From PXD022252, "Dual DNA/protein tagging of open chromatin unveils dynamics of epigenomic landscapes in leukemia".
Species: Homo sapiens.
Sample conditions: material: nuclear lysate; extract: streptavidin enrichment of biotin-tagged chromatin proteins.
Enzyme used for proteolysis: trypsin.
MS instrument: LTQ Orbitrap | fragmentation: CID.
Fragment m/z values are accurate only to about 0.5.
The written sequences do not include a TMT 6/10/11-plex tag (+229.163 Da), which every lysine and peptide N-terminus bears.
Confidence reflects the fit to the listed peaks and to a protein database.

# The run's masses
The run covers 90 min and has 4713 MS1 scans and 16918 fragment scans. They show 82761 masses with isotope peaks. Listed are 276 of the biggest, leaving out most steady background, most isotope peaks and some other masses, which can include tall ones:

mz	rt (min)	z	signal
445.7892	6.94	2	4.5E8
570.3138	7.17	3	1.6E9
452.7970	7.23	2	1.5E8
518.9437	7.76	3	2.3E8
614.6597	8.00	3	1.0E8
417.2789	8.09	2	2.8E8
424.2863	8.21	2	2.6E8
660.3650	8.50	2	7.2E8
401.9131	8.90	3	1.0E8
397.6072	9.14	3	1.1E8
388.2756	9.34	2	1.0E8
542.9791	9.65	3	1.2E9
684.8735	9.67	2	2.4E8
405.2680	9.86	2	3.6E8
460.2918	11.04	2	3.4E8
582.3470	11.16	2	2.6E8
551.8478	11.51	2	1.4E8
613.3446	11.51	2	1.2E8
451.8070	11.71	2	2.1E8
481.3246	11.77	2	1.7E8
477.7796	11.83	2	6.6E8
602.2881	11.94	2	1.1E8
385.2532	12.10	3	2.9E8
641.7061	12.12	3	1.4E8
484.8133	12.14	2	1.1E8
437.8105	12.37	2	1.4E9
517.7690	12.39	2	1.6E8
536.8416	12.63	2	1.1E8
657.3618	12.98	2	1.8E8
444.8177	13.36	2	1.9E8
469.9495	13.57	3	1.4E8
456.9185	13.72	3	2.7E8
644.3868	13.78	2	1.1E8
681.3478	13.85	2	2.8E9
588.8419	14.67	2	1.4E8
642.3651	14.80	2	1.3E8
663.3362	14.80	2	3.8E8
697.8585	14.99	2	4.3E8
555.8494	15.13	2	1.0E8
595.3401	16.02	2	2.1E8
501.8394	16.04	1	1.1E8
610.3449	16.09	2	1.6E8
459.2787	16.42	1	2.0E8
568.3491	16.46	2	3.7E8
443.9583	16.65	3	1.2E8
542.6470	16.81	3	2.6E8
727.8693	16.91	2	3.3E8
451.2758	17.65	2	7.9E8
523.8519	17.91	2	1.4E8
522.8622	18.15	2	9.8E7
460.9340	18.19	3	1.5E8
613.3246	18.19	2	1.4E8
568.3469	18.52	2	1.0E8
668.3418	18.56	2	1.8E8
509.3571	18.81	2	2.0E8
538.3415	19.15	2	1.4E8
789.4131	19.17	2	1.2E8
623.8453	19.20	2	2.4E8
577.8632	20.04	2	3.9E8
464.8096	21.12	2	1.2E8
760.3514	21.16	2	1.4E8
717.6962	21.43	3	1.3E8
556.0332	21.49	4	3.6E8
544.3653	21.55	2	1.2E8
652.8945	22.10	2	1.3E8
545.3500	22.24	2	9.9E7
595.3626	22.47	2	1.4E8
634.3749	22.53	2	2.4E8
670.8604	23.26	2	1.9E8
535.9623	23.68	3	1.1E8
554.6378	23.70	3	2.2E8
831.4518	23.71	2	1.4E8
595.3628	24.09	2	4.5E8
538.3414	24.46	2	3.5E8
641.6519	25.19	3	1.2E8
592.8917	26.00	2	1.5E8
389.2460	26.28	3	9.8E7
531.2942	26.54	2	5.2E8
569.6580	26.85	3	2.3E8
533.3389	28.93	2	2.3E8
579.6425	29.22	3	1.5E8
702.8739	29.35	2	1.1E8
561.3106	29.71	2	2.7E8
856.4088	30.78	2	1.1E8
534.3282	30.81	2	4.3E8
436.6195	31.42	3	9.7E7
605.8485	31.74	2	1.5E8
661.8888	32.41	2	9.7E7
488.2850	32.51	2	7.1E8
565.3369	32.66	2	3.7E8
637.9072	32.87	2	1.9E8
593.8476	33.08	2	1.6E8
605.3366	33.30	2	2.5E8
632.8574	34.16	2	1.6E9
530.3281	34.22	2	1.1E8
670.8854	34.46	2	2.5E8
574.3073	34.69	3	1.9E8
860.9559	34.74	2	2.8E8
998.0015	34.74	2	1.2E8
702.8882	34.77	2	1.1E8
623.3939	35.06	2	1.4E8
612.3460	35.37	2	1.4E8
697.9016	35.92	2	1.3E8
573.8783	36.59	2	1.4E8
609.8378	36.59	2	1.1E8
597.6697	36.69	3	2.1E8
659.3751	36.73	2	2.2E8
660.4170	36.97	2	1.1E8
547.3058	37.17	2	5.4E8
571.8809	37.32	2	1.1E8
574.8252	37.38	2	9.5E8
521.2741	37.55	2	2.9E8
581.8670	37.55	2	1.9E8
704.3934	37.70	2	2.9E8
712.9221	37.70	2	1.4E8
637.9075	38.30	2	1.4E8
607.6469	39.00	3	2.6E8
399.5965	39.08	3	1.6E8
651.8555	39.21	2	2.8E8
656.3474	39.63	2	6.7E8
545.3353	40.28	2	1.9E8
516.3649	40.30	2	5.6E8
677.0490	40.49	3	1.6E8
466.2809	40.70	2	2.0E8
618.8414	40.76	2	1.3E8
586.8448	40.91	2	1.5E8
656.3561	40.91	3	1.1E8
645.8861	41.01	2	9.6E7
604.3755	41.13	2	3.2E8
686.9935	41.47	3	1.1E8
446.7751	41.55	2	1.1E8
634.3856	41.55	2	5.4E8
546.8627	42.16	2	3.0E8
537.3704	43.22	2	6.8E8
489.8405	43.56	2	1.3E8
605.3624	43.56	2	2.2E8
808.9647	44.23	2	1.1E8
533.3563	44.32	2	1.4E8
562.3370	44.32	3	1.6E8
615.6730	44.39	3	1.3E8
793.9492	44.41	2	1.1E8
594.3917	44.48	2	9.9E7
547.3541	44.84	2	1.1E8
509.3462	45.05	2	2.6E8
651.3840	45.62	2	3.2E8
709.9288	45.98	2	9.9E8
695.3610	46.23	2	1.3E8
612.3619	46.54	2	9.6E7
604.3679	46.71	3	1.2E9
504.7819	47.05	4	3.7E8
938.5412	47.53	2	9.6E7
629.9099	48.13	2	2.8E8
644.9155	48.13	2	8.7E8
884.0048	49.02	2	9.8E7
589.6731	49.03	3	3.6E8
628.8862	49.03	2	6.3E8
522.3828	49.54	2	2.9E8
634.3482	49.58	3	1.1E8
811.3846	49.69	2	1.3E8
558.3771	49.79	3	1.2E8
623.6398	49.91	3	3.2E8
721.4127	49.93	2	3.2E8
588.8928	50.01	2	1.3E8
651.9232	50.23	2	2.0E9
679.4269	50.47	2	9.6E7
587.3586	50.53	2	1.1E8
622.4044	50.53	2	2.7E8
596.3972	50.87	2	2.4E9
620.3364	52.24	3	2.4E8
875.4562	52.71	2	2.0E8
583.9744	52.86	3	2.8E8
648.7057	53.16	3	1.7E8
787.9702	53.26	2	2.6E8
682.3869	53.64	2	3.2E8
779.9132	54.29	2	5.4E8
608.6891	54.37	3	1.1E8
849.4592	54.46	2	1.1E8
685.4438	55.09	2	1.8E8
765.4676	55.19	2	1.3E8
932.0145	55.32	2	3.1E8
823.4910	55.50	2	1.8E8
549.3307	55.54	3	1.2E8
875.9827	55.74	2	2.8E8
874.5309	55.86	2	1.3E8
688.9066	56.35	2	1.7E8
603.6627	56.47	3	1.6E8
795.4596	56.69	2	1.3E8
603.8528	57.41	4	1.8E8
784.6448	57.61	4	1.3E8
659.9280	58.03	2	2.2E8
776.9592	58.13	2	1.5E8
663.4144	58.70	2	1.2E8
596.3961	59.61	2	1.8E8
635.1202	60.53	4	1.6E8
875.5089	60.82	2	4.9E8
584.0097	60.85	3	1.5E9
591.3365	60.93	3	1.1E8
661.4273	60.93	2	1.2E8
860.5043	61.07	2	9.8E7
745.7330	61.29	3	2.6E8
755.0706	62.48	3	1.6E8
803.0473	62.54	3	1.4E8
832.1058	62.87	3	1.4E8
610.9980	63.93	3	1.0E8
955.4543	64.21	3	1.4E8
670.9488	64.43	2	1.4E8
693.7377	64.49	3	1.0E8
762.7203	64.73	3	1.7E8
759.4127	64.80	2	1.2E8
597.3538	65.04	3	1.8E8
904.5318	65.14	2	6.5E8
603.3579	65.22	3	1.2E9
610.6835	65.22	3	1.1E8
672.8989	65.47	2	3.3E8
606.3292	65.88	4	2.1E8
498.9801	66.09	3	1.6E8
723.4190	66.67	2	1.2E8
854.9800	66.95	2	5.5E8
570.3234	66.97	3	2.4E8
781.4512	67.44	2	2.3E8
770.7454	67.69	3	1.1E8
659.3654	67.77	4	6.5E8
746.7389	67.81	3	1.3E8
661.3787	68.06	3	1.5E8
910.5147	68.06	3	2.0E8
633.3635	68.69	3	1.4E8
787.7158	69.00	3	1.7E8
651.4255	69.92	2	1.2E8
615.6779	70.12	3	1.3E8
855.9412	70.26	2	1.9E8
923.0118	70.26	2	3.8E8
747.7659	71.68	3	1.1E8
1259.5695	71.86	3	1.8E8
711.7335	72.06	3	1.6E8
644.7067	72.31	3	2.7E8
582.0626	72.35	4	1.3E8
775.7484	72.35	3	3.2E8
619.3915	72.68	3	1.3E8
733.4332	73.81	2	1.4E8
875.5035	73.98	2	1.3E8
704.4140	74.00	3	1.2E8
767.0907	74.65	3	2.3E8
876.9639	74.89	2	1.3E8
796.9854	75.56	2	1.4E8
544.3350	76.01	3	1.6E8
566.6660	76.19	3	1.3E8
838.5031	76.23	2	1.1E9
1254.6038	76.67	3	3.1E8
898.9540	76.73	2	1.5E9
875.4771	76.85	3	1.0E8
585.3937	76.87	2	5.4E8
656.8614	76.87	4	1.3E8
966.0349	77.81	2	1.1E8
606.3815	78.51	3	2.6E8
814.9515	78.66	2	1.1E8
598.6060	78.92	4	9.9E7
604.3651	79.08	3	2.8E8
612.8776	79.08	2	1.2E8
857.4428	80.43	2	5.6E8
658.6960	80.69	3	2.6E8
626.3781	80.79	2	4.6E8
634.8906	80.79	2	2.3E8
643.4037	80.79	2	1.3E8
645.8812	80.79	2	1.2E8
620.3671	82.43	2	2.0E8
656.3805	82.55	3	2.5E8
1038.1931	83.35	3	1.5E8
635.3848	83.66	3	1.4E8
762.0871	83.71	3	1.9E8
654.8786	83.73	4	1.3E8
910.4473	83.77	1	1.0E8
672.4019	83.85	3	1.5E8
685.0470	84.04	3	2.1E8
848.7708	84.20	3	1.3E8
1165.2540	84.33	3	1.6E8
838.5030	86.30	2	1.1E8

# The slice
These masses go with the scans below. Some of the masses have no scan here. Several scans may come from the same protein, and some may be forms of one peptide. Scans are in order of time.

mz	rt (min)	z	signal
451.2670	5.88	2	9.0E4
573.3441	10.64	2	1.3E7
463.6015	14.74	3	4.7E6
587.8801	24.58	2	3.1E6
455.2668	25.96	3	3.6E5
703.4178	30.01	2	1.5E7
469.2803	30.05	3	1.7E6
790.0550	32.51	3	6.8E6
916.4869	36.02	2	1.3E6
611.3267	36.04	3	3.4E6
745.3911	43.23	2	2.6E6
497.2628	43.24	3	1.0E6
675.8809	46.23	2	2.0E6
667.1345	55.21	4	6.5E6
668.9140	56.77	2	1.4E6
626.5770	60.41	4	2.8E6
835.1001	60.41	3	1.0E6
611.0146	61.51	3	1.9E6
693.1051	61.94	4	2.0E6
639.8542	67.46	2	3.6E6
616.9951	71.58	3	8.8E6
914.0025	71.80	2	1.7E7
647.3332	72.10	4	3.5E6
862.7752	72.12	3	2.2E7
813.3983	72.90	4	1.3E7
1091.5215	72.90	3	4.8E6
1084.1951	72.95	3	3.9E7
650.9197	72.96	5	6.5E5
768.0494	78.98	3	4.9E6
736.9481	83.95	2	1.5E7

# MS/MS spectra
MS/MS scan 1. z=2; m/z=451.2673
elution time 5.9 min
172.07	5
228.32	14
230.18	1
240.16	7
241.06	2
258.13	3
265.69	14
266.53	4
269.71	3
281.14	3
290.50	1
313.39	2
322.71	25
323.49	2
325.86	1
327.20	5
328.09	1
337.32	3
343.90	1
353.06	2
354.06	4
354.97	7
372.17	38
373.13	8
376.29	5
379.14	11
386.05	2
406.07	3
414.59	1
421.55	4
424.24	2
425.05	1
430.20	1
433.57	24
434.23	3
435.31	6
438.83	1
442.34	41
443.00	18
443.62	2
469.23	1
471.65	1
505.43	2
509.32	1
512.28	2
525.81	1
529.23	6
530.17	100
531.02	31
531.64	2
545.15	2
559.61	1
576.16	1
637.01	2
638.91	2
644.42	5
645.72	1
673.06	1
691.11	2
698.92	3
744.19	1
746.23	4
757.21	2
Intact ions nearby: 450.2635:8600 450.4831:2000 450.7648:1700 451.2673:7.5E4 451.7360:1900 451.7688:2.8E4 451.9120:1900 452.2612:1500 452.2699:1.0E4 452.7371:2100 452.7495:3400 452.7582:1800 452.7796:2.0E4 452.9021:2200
Sequence: no reliable match

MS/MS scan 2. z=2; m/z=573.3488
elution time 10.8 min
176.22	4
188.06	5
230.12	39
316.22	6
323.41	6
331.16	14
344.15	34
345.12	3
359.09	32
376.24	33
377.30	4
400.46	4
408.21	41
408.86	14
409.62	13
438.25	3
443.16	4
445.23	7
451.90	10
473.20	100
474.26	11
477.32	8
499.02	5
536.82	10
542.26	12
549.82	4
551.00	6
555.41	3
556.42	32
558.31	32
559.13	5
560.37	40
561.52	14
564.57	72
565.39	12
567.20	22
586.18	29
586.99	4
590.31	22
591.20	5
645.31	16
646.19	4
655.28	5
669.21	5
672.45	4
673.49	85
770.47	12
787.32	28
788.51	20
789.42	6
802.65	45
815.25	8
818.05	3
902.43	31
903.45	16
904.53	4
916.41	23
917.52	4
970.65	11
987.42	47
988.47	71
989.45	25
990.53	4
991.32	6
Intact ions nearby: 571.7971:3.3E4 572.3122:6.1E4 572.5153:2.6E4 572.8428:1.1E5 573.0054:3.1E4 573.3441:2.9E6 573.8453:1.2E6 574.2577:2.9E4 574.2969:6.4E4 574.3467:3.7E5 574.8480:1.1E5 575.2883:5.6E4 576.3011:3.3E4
Sequence: EGGSIPK
Assignment confidence: likely, 70%
Close rivals: none close
Ions assigned:
y1 376.24
y3 586.18
y4 673.49
y6 787.32
b1 359.09
b4 560.37
b6 770.47
b4-18 542.26
a1 331.16
a3 445.23
a5 645.31
y2 or b3 473.20
precursor-18(2+) 564.57
y1 M+1 377.30
b4 M+1 561.52
y3 M+1 586.99

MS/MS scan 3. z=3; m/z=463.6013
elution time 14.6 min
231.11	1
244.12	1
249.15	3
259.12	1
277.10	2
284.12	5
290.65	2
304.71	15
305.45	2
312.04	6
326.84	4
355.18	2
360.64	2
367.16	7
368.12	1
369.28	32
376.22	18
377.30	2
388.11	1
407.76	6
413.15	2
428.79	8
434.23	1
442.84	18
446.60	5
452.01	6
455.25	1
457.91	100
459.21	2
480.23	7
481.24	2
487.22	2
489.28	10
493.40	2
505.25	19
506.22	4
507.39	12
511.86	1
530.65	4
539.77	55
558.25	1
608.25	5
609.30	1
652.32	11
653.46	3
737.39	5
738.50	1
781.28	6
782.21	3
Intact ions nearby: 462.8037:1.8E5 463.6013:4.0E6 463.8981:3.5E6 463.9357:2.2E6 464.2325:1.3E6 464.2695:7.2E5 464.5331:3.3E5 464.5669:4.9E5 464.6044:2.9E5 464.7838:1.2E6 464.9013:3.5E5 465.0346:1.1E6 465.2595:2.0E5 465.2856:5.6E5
Sequence: HIQEFEK
Assignment confidence: confident, 99%
Close rivals: none close
Ions assigned:
y1 376.22
y2 505.25
y3 652.32
y4 781.28
b1 367.16
b2 480.23
b3 608.25
b3(2+) 304.71
b4 737.39
b4(2+) 369.28
b5(2+) 442.84
b6(2+) 507.39
precursor-18(3+) 457.91
b1 M+1 368.12
y1 M+1 377.30
b2 M+1 481.24
y2 M+1 506.22
b3 M+1 609.30
y3 M+1 653.46
b4 M+1 738.50
y4 M+1 782.21

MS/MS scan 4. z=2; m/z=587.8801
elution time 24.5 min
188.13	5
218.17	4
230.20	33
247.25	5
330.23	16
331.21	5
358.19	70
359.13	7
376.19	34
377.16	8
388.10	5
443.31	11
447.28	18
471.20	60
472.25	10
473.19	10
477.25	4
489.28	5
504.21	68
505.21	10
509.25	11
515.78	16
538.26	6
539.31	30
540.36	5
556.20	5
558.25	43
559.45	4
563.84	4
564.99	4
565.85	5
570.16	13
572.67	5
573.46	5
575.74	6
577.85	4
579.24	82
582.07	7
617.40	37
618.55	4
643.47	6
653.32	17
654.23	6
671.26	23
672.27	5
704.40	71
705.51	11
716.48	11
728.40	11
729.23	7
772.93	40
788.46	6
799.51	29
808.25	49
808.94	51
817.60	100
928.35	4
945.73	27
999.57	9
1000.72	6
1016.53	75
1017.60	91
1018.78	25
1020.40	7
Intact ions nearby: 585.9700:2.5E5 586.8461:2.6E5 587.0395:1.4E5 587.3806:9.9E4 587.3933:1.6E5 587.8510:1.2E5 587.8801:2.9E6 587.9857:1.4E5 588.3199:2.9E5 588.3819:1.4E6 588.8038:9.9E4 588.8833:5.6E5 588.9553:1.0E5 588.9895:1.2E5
Sequence: QLSLGAK
Assignment confidence: confident, 99%
Close rivals: none close
Ions assigned:
y1 376.19
y2 447.28
y3 504.21
y4 617.40
y5 704.40
y6 817.60
b1 358.19
b2 471.20
b3 558.25
b4 671.26
b5 728.40
b4-18 653.32
a1 330.23
a2 443.31
a4 643.47
b6 or y6-18 799.51
precursor-18(2+) 579.24
y1 M+1 377.16
b2 M+1 472.25
y3 M+1 505.21
y4 M+1 618.55
b4-18 M+1 654.23
b4 M+1 672.27
y5 M+1 705.51
b5 M+1 729.23

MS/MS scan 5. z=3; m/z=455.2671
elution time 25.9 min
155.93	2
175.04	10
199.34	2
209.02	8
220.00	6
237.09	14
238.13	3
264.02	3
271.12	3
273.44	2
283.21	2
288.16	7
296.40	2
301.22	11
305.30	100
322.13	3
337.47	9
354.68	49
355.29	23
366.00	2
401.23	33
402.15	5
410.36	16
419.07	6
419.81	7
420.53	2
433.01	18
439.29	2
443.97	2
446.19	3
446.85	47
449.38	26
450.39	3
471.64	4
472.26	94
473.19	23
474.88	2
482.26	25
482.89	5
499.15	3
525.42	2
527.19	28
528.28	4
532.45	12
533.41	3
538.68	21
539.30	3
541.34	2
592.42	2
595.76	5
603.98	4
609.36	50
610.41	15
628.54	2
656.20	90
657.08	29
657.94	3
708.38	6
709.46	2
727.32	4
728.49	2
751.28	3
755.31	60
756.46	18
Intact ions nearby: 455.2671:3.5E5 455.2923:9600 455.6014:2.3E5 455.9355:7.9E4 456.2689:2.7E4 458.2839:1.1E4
Sequence: APEEVHALLR
Assignment confidence: confident, 99%
Close rivals: none close
Ions assigned:
y1 175.04
y2 288.16
y3 401.23
y4 472.26
y5 609.36
y5(2+) 305.30
y6 708.38
y6(2+) 354.68
y9(2+) 532.45
b1 301.22
b3 527.19
b4 656.20
b5 755.31
b6(2+) 446.85
b7(2+) 482.26
b8(2+) 538.68
y2-17 271.12
y7-18(2+) 410.36
a3 499.15
y6(3+) or y4(2+) 237.09
precursor-18(3+) 449.38
y3 M+1 402.15
y4 M+1 473.19
b3 M+1 528.28
y5 M+1 610.41
b4 M+1 657.08
y6 M+1 709.46
b5 M+1 756.46

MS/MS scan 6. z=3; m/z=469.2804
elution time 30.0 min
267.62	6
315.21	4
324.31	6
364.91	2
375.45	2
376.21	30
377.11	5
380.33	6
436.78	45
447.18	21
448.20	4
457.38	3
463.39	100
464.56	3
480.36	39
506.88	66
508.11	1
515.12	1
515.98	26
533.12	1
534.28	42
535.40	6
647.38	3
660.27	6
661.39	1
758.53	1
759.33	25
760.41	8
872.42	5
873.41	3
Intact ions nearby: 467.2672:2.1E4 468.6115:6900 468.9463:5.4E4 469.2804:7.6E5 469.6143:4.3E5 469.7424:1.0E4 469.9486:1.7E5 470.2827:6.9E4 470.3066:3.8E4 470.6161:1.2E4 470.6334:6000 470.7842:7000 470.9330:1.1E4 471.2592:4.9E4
Sequence: VDSEVLSAK
Assignment confidence: confident, 99%
Close rivals: none close
Ions assigned:
y1 376.21
y2 447.18
y3 534.28
y3(2+) 267.62
y4 647.38
y4(2+) 324.31
b4 660.27
b5 759.33
b5(2+) 380.33
b6 872.42
b6(2+) 436.78
b7(2+) 480.36
b8(2+) 515.98
y4-18(2+) 315.21
b8-18(2+) 506.88
precursor-18(3+) 463.39
y1 M+1 377.11
y2 M+1 448.20
y3 M+1 535.40
b4 M+1 661.39
b5 M+1 760.41
b6 M+1 873.41

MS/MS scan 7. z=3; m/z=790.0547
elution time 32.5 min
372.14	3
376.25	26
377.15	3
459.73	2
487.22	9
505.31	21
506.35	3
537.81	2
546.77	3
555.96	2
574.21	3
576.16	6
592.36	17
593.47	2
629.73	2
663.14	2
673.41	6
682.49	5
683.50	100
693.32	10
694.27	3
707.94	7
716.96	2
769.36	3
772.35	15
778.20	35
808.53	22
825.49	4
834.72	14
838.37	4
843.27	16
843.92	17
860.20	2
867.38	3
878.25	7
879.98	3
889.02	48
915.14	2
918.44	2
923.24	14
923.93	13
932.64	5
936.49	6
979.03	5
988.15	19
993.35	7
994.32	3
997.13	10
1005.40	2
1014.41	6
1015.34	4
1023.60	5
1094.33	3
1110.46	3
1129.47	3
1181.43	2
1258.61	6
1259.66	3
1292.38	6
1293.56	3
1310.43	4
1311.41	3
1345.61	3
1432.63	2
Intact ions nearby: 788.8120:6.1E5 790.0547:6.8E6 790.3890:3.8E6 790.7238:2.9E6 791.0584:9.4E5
Sequence: AADPVPSFDESSQDTSEK
Assignment confidence: confident, 99%
Close rivals: none close
Ions assigned:
y1 376.25
y2 505.31
y3 592.36
y4 693.32
y5 808.53
y6 936.49
y7 1023.60
y8 1110.46
y13(2+) 843.27
b2 372.14
b3 487.22
b5 683.50
b7 867.38
b9 1129.47
b10 1258.61
b11 1345.61
b11(2+) 673.41
b12 1432.63
b12(2+) 716.96
b14(2+) 838.37
b15(2+) 889.02
b17(2+) 997.13
y6-18 918.44
b17-18(2+) 988.15
b13-18(2+) or b13-17(2+) 772.35
y13-18(2+) or y13-17(2+) 834.72
y1 M+1 377.15
y2 M+1 506.35
y3 M+1 593.47
y4 M+1 694.27
b10 M+1 1259.66

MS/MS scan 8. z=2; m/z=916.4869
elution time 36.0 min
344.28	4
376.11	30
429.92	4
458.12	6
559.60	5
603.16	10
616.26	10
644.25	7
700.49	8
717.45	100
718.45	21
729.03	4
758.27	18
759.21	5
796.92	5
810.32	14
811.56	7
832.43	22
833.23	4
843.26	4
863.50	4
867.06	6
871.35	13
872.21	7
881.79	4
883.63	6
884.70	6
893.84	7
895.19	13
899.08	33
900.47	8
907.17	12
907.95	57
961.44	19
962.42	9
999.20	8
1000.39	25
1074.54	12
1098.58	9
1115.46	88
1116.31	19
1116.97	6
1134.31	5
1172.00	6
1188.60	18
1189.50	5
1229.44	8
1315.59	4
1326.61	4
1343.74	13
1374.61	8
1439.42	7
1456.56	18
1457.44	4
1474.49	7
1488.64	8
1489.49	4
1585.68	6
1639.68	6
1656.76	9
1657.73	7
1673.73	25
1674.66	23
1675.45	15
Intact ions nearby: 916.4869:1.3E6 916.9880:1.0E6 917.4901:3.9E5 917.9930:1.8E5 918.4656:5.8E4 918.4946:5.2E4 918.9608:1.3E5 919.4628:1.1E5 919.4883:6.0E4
Sequence: NNWNIEDNNIK
Assignment confidence: confident, 99%
Close rivals: none close
Ions assigned:
y1 376.11
y3 603.16
y4 717.45
y5 832.43
y6 961.44
y7 1074.54
y8 1188.60
y9 1374.61
y10 1488.64
b1 344.28
b2 458.12
b3 644.25
b4 758.27
b5 871.35
b6 1000.39
b7 1115.46
b8 1229.44
b9 1343.74
b10 1456.56
y4-17 700.49
b9-17 1326.61
a3 616.26
a9 1315.59
precursor-18(2+) 907.17
y4 M+1 718.45
b4 M+1 759.21
b5 M+1 872.21
y6 M+1 962.42
b7 M+1 1116.31
y8 M+1 1189.50
b10 M+1 1457.44
y10 M+1 1489.49

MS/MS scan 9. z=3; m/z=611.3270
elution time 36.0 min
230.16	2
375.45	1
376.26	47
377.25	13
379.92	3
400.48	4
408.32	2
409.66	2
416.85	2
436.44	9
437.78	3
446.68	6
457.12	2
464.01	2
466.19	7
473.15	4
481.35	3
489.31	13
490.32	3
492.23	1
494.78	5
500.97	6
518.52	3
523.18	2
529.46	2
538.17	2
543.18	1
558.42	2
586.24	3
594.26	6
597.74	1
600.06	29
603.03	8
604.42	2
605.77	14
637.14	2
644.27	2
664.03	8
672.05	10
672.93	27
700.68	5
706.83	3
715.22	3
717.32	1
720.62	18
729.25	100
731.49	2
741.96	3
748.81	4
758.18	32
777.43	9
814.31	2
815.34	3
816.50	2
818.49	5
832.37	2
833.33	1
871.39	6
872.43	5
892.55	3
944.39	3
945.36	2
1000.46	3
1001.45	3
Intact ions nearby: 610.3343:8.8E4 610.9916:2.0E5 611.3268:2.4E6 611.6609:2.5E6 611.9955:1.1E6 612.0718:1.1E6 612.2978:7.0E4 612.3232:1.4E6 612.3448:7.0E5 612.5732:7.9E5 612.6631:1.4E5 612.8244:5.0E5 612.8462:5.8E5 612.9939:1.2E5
Same neutral mass as scan 8, at another charge and at about the same time. Shared peaks include scan 8's b3, b4, b5, b6, y1 and y5.
Sequence: NNWNIEDNNIK
Assignment confidence: confident, 99%
Close rivals: none close
Ions assigned:
y1 376.26
y2 489.31
y5 832.37
y5(2+) 416.85
y6(2+) 481.35
b3 644.27
b4 758.18
b5 871.39
b5(2+) 436.44
b6 1000.46
b9(2+) 672.05
b10(2+) 729.25
y5-17 815.34
y6-17 944.39
y1 M+1 377.25
y2 M+1 490.32
y5 M+1 833.33
y6-17 M+1 945.36

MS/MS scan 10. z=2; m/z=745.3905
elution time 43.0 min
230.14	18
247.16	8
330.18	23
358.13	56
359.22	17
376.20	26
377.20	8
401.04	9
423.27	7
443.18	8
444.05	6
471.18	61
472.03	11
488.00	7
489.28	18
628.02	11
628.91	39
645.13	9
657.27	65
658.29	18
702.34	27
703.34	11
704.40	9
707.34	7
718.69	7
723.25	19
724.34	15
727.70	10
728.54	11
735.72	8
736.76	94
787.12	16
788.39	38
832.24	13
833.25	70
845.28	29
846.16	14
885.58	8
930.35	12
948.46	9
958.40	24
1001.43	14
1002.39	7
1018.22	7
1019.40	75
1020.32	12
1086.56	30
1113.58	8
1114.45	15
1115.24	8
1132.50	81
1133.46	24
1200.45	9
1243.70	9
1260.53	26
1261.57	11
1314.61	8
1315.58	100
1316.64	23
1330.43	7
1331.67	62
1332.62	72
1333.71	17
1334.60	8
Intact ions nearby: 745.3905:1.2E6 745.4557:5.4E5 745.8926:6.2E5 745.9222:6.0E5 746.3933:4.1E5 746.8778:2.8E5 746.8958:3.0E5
Sequence: QLWMGLQNDR
Assignment confidence: confident, 99%
Close rivals: none close
Ions assigned:
y5 645.13
y6 702.34
y7 833.25
y8 1019.40
y9 1132.50
b1 358.13
b2 471.18
b3 657.27
b4 788.39
b5 845.28
b6 958.40
b7 1086.56
b8 1200.45
b9 1315.58
y8-18 1001.43
y9-18 1114.45
a1 330.18
a2 443.18
precursor-18(2+) 736.76
b1 M+1 359.22
b2 M+1 472.03
b3 M+1 658.29
y6 M+1 703.34
b5 M+1 846.16
y8 M+1 1020.32
y9 M+1 1133.46
b9 M+1 1316.64

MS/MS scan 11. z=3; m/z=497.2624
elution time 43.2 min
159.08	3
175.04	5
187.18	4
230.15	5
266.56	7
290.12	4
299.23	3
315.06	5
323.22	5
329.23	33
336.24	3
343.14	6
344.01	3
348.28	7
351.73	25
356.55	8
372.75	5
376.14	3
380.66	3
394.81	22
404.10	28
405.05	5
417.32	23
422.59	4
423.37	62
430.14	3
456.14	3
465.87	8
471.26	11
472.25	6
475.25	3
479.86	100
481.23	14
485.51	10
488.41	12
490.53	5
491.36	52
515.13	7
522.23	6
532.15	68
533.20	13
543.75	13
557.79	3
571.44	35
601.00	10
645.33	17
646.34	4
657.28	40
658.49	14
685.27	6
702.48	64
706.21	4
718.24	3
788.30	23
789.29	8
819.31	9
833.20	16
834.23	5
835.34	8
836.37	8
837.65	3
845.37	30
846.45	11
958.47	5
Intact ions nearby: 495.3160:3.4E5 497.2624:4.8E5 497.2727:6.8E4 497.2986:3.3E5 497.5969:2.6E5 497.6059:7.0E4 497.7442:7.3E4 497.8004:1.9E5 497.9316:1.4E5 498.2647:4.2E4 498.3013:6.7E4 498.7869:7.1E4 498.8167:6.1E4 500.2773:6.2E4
The same neutral mass as scan 10, in a different charge state and at about the same time. The peaks in common include scan 10's b2, b3, b4, b5, b6, y5 and y7.
Sequence: QLWMGLQNDR
Assignment confidence: confident, 99%
Close rivals: none close
Ions assigned:
y1 175.04
y2 290.12
y3 404.10
y4 532.15
y4(2+) 266.56
y5 645.33
y5(2+) 323.22
y6(2+) 351.73
y7 833.20
y7(2+) 417.32
b2 471.26
b3 657.28
b3(2+) 329.23
b4 788.30
b4(2+) 394.81
b5 845.37
b5(2+) 423.37
b6 958.47
b6(2+) 479.86
b7(2+) 543.75
b8(2+) 601.00
y4-17 515.13
y6-17 685.27
precursor-18(3+) 491.36
immonium W 159.08
y3 M+1 405.05
y4 M+1 533.20
y5 M+1 646.34
b4 M+1 789.29
y7 M+1 834.23
b5 M+1 846.45

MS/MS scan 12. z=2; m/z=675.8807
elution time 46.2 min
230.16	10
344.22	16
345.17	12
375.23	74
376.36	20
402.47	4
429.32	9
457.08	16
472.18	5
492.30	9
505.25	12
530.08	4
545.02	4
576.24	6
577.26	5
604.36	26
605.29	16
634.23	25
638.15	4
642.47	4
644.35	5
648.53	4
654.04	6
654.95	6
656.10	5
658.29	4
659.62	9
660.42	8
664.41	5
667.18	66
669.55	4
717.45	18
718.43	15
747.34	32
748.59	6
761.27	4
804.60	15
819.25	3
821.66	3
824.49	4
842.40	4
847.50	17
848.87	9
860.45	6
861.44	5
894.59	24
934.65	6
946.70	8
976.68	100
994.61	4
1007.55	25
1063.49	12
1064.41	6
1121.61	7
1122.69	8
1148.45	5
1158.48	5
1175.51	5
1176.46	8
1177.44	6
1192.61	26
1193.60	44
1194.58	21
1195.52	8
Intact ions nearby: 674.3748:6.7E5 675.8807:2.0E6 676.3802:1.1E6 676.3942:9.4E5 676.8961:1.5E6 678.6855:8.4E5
Sequence: NLFLSGDSLR
Assignment confidence: confident, 99%
Close rivals: none close
Ions assigned:
y3 375.23
y6 634.23
y7 747.34
y8 894.59
y9 1007.55
b1 344.22
b2 457.08
b3 604.36
b4 717.45
b5 804.60
b7 976.68
b8 1063.49
b9 1176.46
y4-18 472.18
a2 429.32
a3 576.24
precursor-18(2+) 667.18
y3 M+1 376.36
b8 M+1 1064.41
b9 M+1 1177.44

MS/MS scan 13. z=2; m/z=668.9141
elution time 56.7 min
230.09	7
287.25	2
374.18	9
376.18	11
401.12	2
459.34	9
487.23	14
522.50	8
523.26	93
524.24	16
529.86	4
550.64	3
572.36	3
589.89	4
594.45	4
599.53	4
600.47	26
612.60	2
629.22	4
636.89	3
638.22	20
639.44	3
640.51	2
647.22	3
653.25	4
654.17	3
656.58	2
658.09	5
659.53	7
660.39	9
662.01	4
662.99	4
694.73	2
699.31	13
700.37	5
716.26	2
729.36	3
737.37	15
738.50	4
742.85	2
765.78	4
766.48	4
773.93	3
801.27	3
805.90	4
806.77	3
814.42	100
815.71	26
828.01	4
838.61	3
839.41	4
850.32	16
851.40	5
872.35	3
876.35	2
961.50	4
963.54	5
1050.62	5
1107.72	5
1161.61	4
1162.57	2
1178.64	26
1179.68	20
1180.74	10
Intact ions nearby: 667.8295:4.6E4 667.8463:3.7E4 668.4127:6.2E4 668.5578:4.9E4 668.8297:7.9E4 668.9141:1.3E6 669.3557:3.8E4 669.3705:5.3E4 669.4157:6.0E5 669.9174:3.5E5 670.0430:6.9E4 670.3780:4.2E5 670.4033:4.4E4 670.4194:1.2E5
Sequence: GSILVDFK
Assignment confidence: confident, 99%
Close rivals: none close
Ions assigned:
y1 376.18
y2 523.26
y3 638.22
y4 737.37
y5 850.32
y6 963.54
y7 1050.62
b1 287.25
b2 374.18
b3 487.23
b4 600.47
b5 699.31
b6 814.42
b7 961.50
a3 459.34
a4 572.36
y2 M+1 524.24
b5 M+1 700.37
y4 M+1 738.50
y5 M+1 851.40

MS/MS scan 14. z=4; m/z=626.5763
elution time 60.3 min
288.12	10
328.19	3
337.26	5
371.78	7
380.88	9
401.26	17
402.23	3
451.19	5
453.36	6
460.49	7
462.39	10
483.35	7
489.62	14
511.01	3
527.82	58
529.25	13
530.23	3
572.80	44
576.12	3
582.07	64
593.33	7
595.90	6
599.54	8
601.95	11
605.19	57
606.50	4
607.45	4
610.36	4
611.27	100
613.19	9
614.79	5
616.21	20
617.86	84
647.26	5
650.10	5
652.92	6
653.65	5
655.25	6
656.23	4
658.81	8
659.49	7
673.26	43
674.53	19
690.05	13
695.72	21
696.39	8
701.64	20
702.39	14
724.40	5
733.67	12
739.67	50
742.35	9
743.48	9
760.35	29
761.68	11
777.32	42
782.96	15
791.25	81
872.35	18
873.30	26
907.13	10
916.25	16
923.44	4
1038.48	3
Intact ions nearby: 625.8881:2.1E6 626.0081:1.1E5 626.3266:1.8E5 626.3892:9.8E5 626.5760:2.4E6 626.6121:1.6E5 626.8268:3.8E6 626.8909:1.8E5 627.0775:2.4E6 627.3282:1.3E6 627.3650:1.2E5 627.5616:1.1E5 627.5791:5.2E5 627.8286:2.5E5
Sequence: LLHPFHEQFSDYSGSQILR
Assignment confidence: confident, 99%
Close rivals: none close
Ions assigned:
y2 288.12
y3 401.26
y4 529.25
y5 616.21
y6 673.26
y7 760.35
y7(2+) 380.88
y8 923.44
y8(2+) 462.39
y9 1038.48
b3 593.33
b9(2+) 690.05
b11(2+) 791.25
b11(3+) 527.82
b12(2+) 872.35
b12(3+) 582.07
b13(2+) 916.25
b13(3+) 611.27
b16(3+) 701.64
b17(3+) 739.67
b18(3+) 777.32
y6-18 655.25
y7-18 742.35
b13-18(2+) or y15(2+) 907.13
y3 M+1 402.23
y4 M+1 530.23

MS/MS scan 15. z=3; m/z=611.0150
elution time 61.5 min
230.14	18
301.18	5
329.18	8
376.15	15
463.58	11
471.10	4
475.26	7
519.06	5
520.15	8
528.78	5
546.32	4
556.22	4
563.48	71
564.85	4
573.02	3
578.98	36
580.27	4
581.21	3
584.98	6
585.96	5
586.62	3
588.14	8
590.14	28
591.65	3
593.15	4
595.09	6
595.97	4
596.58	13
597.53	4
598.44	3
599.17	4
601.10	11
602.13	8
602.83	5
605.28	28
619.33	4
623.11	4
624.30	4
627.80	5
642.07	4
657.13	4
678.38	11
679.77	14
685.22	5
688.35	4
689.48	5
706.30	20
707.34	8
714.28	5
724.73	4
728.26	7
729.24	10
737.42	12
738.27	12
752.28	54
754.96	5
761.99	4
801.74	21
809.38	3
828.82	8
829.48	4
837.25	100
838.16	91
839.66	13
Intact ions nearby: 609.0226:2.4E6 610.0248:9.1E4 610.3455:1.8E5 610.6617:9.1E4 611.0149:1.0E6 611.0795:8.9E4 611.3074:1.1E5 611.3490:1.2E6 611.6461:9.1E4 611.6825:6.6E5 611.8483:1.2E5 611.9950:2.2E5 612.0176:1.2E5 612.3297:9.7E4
Sequence: no confident match

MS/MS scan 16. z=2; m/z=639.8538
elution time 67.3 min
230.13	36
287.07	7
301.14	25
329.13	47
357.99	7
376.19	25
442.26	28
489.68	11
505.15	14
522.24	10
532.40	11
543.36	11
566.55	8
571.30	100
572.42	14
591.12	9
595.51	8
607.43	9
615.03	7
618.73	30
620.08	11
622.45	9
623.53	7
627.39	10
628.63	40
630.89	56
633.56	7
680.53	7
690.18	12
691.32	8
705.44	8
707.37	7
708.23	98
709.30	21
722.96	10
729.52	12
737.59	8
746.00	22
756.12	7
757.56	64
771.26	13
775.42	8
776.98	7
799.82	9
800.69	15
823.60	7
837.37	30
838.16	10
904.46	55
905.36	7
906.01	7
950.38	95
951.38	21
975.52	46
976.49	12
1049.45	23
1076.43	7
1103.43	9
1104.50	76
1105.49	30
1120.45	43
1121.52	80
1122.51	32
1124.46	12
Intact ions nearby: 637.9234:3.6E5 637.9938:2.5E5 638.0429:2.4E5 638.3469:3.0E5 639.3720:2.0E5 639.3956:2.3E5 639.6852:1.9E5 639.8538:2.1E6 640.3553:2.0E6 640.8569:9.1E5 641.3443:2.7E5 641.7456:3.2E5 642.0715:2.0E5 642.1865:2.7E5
Sequence: VLEWFAER
Assignment confidence: confident, 99%
Close rivals: none close
Ions assigned:
y4 522.24
y5 708.23
y6 837.37
y7 950.38
b1 329.13
b2 442.26
b3 571.30
b5 904.46
b6 975.52
b7 1104.50
y2-17 287.07
y4-17 505.15
a1 301.14
a3 543.36
precursor-18(2+) 630.89
b3 M+1 572.42
y5 M+1 709.30
b5 M+1 905.36
y7 M+1 951.38
b6 M+1 976.49
b7 M+1 1105.49

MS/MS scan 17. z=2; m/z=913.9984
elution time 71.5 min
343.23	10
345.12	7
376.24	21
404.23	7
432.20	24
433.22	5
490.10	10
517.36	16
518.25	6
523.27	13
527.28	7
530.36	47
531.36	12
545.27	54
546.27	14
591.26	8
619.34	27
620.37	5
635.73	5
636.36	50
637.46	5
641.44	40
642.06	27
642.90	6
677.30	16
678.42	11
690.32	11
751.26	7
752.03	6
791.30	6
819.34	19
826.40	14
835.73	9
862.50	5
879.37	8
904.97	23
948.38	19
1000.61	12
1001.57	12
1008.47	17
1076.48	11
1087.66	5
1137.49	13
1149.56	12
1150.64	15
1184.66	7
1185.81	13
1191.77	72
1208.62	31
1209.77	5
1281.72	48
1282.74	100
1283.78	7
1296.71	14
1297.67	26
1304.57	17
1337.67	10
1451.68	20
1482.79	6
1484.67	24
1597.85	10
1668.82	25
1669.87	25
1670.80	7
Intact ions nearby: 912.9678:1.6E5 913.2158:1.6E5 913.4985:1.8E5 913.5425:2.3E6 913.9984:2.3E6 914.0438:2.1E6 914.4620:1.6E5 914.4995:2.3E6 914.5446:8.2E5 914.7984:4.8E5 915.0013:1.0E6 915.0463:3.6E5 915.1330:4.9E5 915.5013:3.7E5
Sequence: LFEAEEQDLFK
Assignment confidence: confident, 99%
Close rivals: none close
Ions assigned:
y1 376.24
y2 523.27
y3 636.36
y4 751.26
y5 879.37
y6 1008.47
y7 1137.49
y8 1208.62
y9 1337.67
y10 1484.67
b1 343.23
b3 619.34
b4 690.32
b5 819.34
b6 948.38
b7 1076.48
b9 1304.57
b10 1451.68
y5-17 862.50
a3 591.26
a5 791.30
precursor-18(2+) 904.97
b3 M+1 620.37
y3 M+1 637.46
y8 M+1 1209.77

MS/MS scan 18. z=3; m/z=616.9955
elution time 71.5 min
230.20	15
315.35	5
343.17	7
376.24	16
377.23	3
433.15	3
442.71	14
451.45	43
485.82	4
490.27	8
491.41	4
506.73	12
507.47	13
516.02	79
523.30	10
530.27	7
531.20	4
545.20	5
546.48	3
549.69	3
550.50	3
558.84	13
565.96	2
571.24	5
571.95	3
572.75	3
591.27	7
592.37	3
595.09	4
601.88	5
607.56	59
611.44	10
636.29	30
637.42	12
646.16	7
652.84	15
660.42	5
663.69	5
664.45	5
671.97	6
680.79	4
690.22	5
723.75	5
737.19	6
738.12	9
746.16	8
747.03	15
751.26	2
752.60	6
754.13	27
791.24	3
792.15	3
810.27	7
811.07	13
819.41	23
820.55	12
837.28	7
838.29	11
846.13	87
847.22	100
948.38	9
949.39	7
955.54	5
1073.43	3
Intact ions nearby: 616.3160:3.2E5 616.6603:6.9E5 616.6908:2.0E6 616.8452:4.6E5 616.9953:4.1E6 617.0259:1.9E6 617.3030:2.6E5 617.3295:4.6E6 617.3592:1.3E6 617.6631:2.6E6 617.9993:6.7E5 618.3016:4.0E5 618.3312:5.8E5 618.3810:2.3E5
Relative to scan 17, this peptide measures about 21.98 Da heavier. The peaks in common include that scan's b1, b5, b6, y1, y2 and y3.
Sequence: LFEAEEQDLFK plus a sodium ion in place of a proton (+21.982 Da), site not determined
Assignment confidence: probable, 90%
Close rivals: none close
Ions assigned:
y1 376.24
y2 523.30
y3 636.29
y5(2+) 451.45
y6(2+) 516.02
y10(2+) 754.13
b1 343.17
b2 490.27
b5 819.41
b6 948.38
b8(2+) 607.56
y6-18(2+) 506.73
a3 591.27
y5-17(2+) or y5-18(2+) 442.71
y1 M+1 377.23
b2 M+1 491.41
y3 M+1 637.42
b5 M+1 820.55
b6 M+1 949.39

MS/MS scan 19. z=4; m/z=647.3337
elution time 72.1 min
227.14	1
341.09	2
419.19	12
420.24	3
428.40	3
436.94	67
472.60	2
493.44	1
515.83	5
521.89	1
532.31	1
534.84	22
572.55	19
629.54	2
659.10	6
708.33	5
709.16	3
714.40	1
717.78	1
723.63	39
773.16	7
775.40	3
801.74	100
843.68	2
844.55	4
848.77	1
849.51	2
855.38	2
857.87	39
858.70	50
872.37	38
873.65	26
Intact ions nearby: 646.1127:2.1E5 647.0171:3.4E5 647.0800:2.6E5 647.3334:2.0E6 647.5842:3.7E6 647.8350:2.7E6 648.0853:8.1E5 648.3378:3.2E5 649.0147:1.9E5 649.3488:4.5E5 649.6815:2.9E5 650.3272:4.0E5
Sequence: FEAHPNDLYVEGLPENIPFR
Assignment confidence: confident, 99%
Close rivals: none close
Ions assigned:
y3 419.19
y6 775.40
y7 872.37
y7(2+) 436.94
b9(2+) 659.10
b11(2+) 773.16
b12(2+) 801.74
b13(2+) 857.87
y3 M+1 420.24

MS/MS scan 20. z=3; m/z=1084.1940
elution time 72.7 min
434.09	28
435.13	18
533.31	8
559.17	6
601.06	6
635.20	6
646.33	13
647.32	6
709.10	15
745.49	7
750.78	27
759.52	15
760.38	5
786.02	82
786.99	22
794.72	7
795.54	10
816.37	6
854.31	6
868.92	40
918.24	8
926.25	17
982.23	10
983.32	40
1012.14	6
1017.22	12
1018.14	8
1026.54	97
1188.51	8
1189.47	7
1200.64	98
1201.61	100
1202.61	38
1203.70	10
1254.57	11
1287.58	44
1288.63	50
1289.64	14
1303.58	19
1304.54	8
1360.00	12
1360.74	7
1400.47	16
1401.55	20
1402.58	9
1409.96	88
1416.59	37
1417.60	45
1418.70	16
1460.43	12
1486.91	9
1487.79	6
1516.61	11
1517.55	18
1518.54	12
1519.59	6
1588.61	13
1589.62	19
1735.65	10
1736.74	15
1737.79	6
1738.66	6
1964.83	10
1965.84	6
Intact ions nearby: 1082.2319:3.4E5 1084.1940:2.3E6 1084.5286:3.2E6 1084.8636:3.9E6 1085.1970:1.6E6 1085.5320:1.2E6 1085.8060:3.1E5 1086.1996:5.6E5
Sequence: SLEQEDQEDITAFDLSPDNEVLVTASR
Assignment confidence: confident, 99%
Close rivals: none close
Ions assigned:
y4 434.09
y5 533.31
y6 646.33
y7 745.49
y11 1200.64
y11(2+) 601.06
y12 1287.58
y17(2+) 918.24
b3 559.17
b5 816.37
b8 1188.51
b9 1303.58
b10 1416.59
b11 1517.55
b11(2+) 759.52
b12 1588.61
b13 1735.65
b14(2+) 926.25
b15(2+) 982.23
b22(2+) 1360.00
b16-18(2+) 1017.22
y13 or b23-18(2+) 1400.47
y6 M+1 647.32
b9 M+1 1304.54
b11 M+1 1518.54

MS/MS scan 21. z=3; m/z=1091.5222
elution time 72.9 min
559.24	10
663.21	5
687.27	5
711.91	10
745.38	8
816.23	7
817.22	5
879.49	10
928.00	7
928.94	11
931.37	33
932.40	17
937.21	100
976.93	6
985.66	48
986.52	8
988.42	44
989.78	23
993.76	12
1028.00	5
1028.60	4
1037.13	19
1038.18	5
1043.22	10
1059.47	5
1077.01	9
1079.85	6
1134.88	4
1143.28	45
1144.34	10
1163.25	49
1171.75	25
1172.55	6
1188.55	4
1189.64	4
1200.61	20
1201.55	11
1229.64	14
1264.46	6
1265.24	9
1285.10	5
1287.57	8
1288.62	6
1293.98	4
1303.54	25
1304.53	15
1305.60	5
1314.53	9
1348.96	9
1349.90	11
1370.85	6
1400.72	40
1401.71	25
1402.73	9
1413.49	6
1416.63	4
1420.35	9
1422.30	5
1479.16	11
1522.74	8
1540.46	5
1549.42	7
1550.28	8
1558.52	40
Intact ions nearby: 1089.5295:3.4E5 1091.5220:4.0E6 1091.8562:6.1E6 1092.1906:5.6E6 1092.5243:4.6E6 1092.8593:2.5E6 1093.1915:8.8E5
Sequence: none found

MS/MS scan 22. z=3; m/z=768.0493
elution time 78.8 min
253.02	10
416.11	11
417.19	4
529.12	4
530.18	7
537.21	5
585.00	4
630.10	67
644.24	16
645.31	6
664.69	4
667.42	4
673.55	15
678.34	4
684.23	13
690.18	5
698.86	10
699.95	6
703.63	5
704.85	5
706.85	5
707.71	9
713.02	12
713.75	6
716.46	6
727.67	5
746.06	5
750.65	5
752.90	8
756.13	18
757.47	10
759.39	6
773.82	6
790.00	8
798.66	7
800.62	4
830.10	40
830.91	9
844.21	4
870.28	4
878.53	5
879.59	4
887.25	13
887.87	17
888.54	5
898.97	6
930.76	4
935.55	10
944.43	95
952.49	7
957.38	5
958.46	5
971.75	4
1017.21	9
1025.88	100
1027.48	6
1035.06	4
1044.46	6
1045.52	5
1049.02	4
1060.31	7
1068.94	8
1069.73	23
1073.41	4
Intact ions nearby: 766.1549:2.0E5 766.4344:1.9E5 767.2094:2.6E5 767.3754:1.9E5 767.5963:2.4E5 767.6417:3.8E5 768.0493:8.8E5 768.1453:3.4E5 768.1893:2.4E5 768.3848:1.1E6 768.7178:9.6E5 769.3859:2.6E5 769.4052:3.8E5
Sequence: ATGATQQDANASSLLDIYSF
Assignment confidence: probable, 90%
Close rivals: none close
Ions assigned:
y2 253.02
y3 416.11
y4 529.12
y5 644.24
y6 757.47
y8 957.38
y9 1044.46
b4 530.18
b6 759.39
b9 1073.41
b11(2+) 630.10
b12(2+) 673.55
b15(2+) 830.10
b16(2+) 887.87
b17(2+) 944.43
b18(2+) 1025.88
b19(2+) 1068.94
b13-18(2+) 707.71
y3 M+1 417.19
y5 M+1 645.31

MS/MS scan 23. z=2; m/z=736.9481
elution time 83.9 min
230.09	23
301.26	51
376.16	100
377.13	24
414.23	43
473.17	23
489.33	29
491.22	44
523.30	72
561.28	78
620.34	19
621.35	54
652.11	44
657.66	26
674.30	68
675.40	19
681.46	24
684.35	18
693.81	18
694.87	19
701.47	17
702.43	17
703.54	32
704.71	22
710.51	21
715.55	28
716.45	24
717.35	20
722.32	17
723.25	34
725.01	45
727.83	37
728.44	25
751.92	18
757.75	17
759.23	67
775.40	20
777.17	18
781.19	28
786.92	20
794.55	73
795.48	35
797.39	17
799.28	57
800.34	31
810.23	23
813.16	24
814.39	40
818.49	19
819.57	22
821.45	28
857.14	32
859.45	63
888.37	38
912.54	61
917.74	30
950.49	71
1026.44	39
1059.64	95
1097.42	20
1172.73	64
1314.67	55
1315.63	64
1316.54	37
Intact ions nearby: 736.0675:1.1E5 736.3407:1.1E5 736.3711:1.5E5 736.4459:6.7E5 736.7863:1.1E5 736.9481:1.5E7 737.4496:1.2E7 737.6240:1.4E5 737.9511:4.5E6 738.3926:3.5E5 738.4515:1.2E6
Sequence: AIFLFEFK
Assignment confidence: confident, 99%
Close rivals: none close
Ions assigned:
y1 376.16
y2 523.30
y3 652.11
y4 799.28
y5 912.54
y6 1059.64
y7 1172.73
b1 301.26
b2 414.23
b3 561.28
b4 674.30
b5 821.45
b6 950.49
b7 1097.42
precursor-18(2+) 727.83
y1 M+1 377.13
b4 M+1 675.40
y4 M+1 800.34

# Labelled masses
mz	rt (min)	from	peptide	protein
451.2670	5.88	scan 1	unknown	-
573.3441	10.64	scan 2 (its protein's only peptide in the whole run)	EGGSIPK (uncertain)	SETD5, if the peptide is right (rests on one peptide)
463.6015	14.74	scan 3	HIQEFEK	RB1CC1
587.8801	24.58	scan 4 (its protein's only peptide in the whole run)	QLSLGAK	TMPPE (rests on one peptide)
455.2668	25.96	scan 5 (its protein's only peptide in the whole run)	APEEVHALLR	DPY19L3 (rests on one peptide)
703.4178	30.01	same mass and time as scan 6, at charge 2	VDSEVLSAK	MMS19
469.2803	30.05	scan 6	VDSEVLSAK	MMS19
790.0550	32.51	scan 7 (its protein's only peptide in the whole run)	AADPVPSFDESSQDTSEK	ATAD5 (rests on one peptide)
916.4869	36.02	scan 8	NNWNIEDNNIK	ATP7A
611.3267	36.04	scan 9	NNWNIEDNNIK	ATP7A
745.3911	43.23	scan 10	QLWMGLQNDR	ATG5
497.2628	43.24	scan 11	QLWMGLQNDR	ATG5
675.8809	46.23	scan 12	NLFLSGDSLR	KDM5B
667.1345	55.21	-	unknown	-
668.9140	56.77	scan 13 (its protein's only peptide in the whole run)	GSILVDFK	MCM8 (rests on one peptide)
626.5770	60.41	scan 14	LLHPFHEQFSDYSGSQILR	MDN1
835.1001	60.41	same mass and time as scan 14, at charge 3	LLHPFHEQFSDYSGSQILR	MDN1
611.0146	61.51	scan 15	unknown	-
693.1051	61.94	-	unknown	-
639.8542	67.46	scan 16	VLEWFAER	EHD1 (or a close relative)
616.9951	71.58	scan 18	LFEAEEQDLFK, carrying a sodium ion in place of a proton (+21.982 Da) at an undetermined site	EHD1
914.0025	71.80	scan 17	LFEAEEQDLFK	EHD1
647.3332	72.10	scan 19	FEAHPNDLYVEGLPENIPFR	GTF2I
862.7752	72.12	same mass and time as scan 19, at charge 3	FEAHPNDLYVEGLPENIPFR	GTF2I
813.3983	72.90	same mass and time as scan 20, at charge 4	SLEQEDQEDITAFDLSPDNEVLVTASR	TBL3
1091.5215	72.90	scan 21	unknown	-
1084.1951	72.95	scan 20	SLEQEDQEDITAFDLSPDNEVLVTASR	TBL3
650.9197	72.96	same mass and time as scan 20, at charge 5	SLEQEDQEDITAFDLSPDNEVLVTASR	TBL3
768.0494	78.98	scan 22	ATGATQQDANASSLLDIYSF	NOLC1
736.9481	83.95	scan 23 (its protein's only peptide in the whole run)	AIFLFEFK	SETMAR (rests on one peptide)

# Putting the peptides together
- Scans 16, 17 and 18: 2 peptides of EH domain-containing protein 1 (EHD1, Q9H4M9). These scans cover residues 174-181 and 270-280 of its 534 residues. 1 of the peptides could also come from a close relative.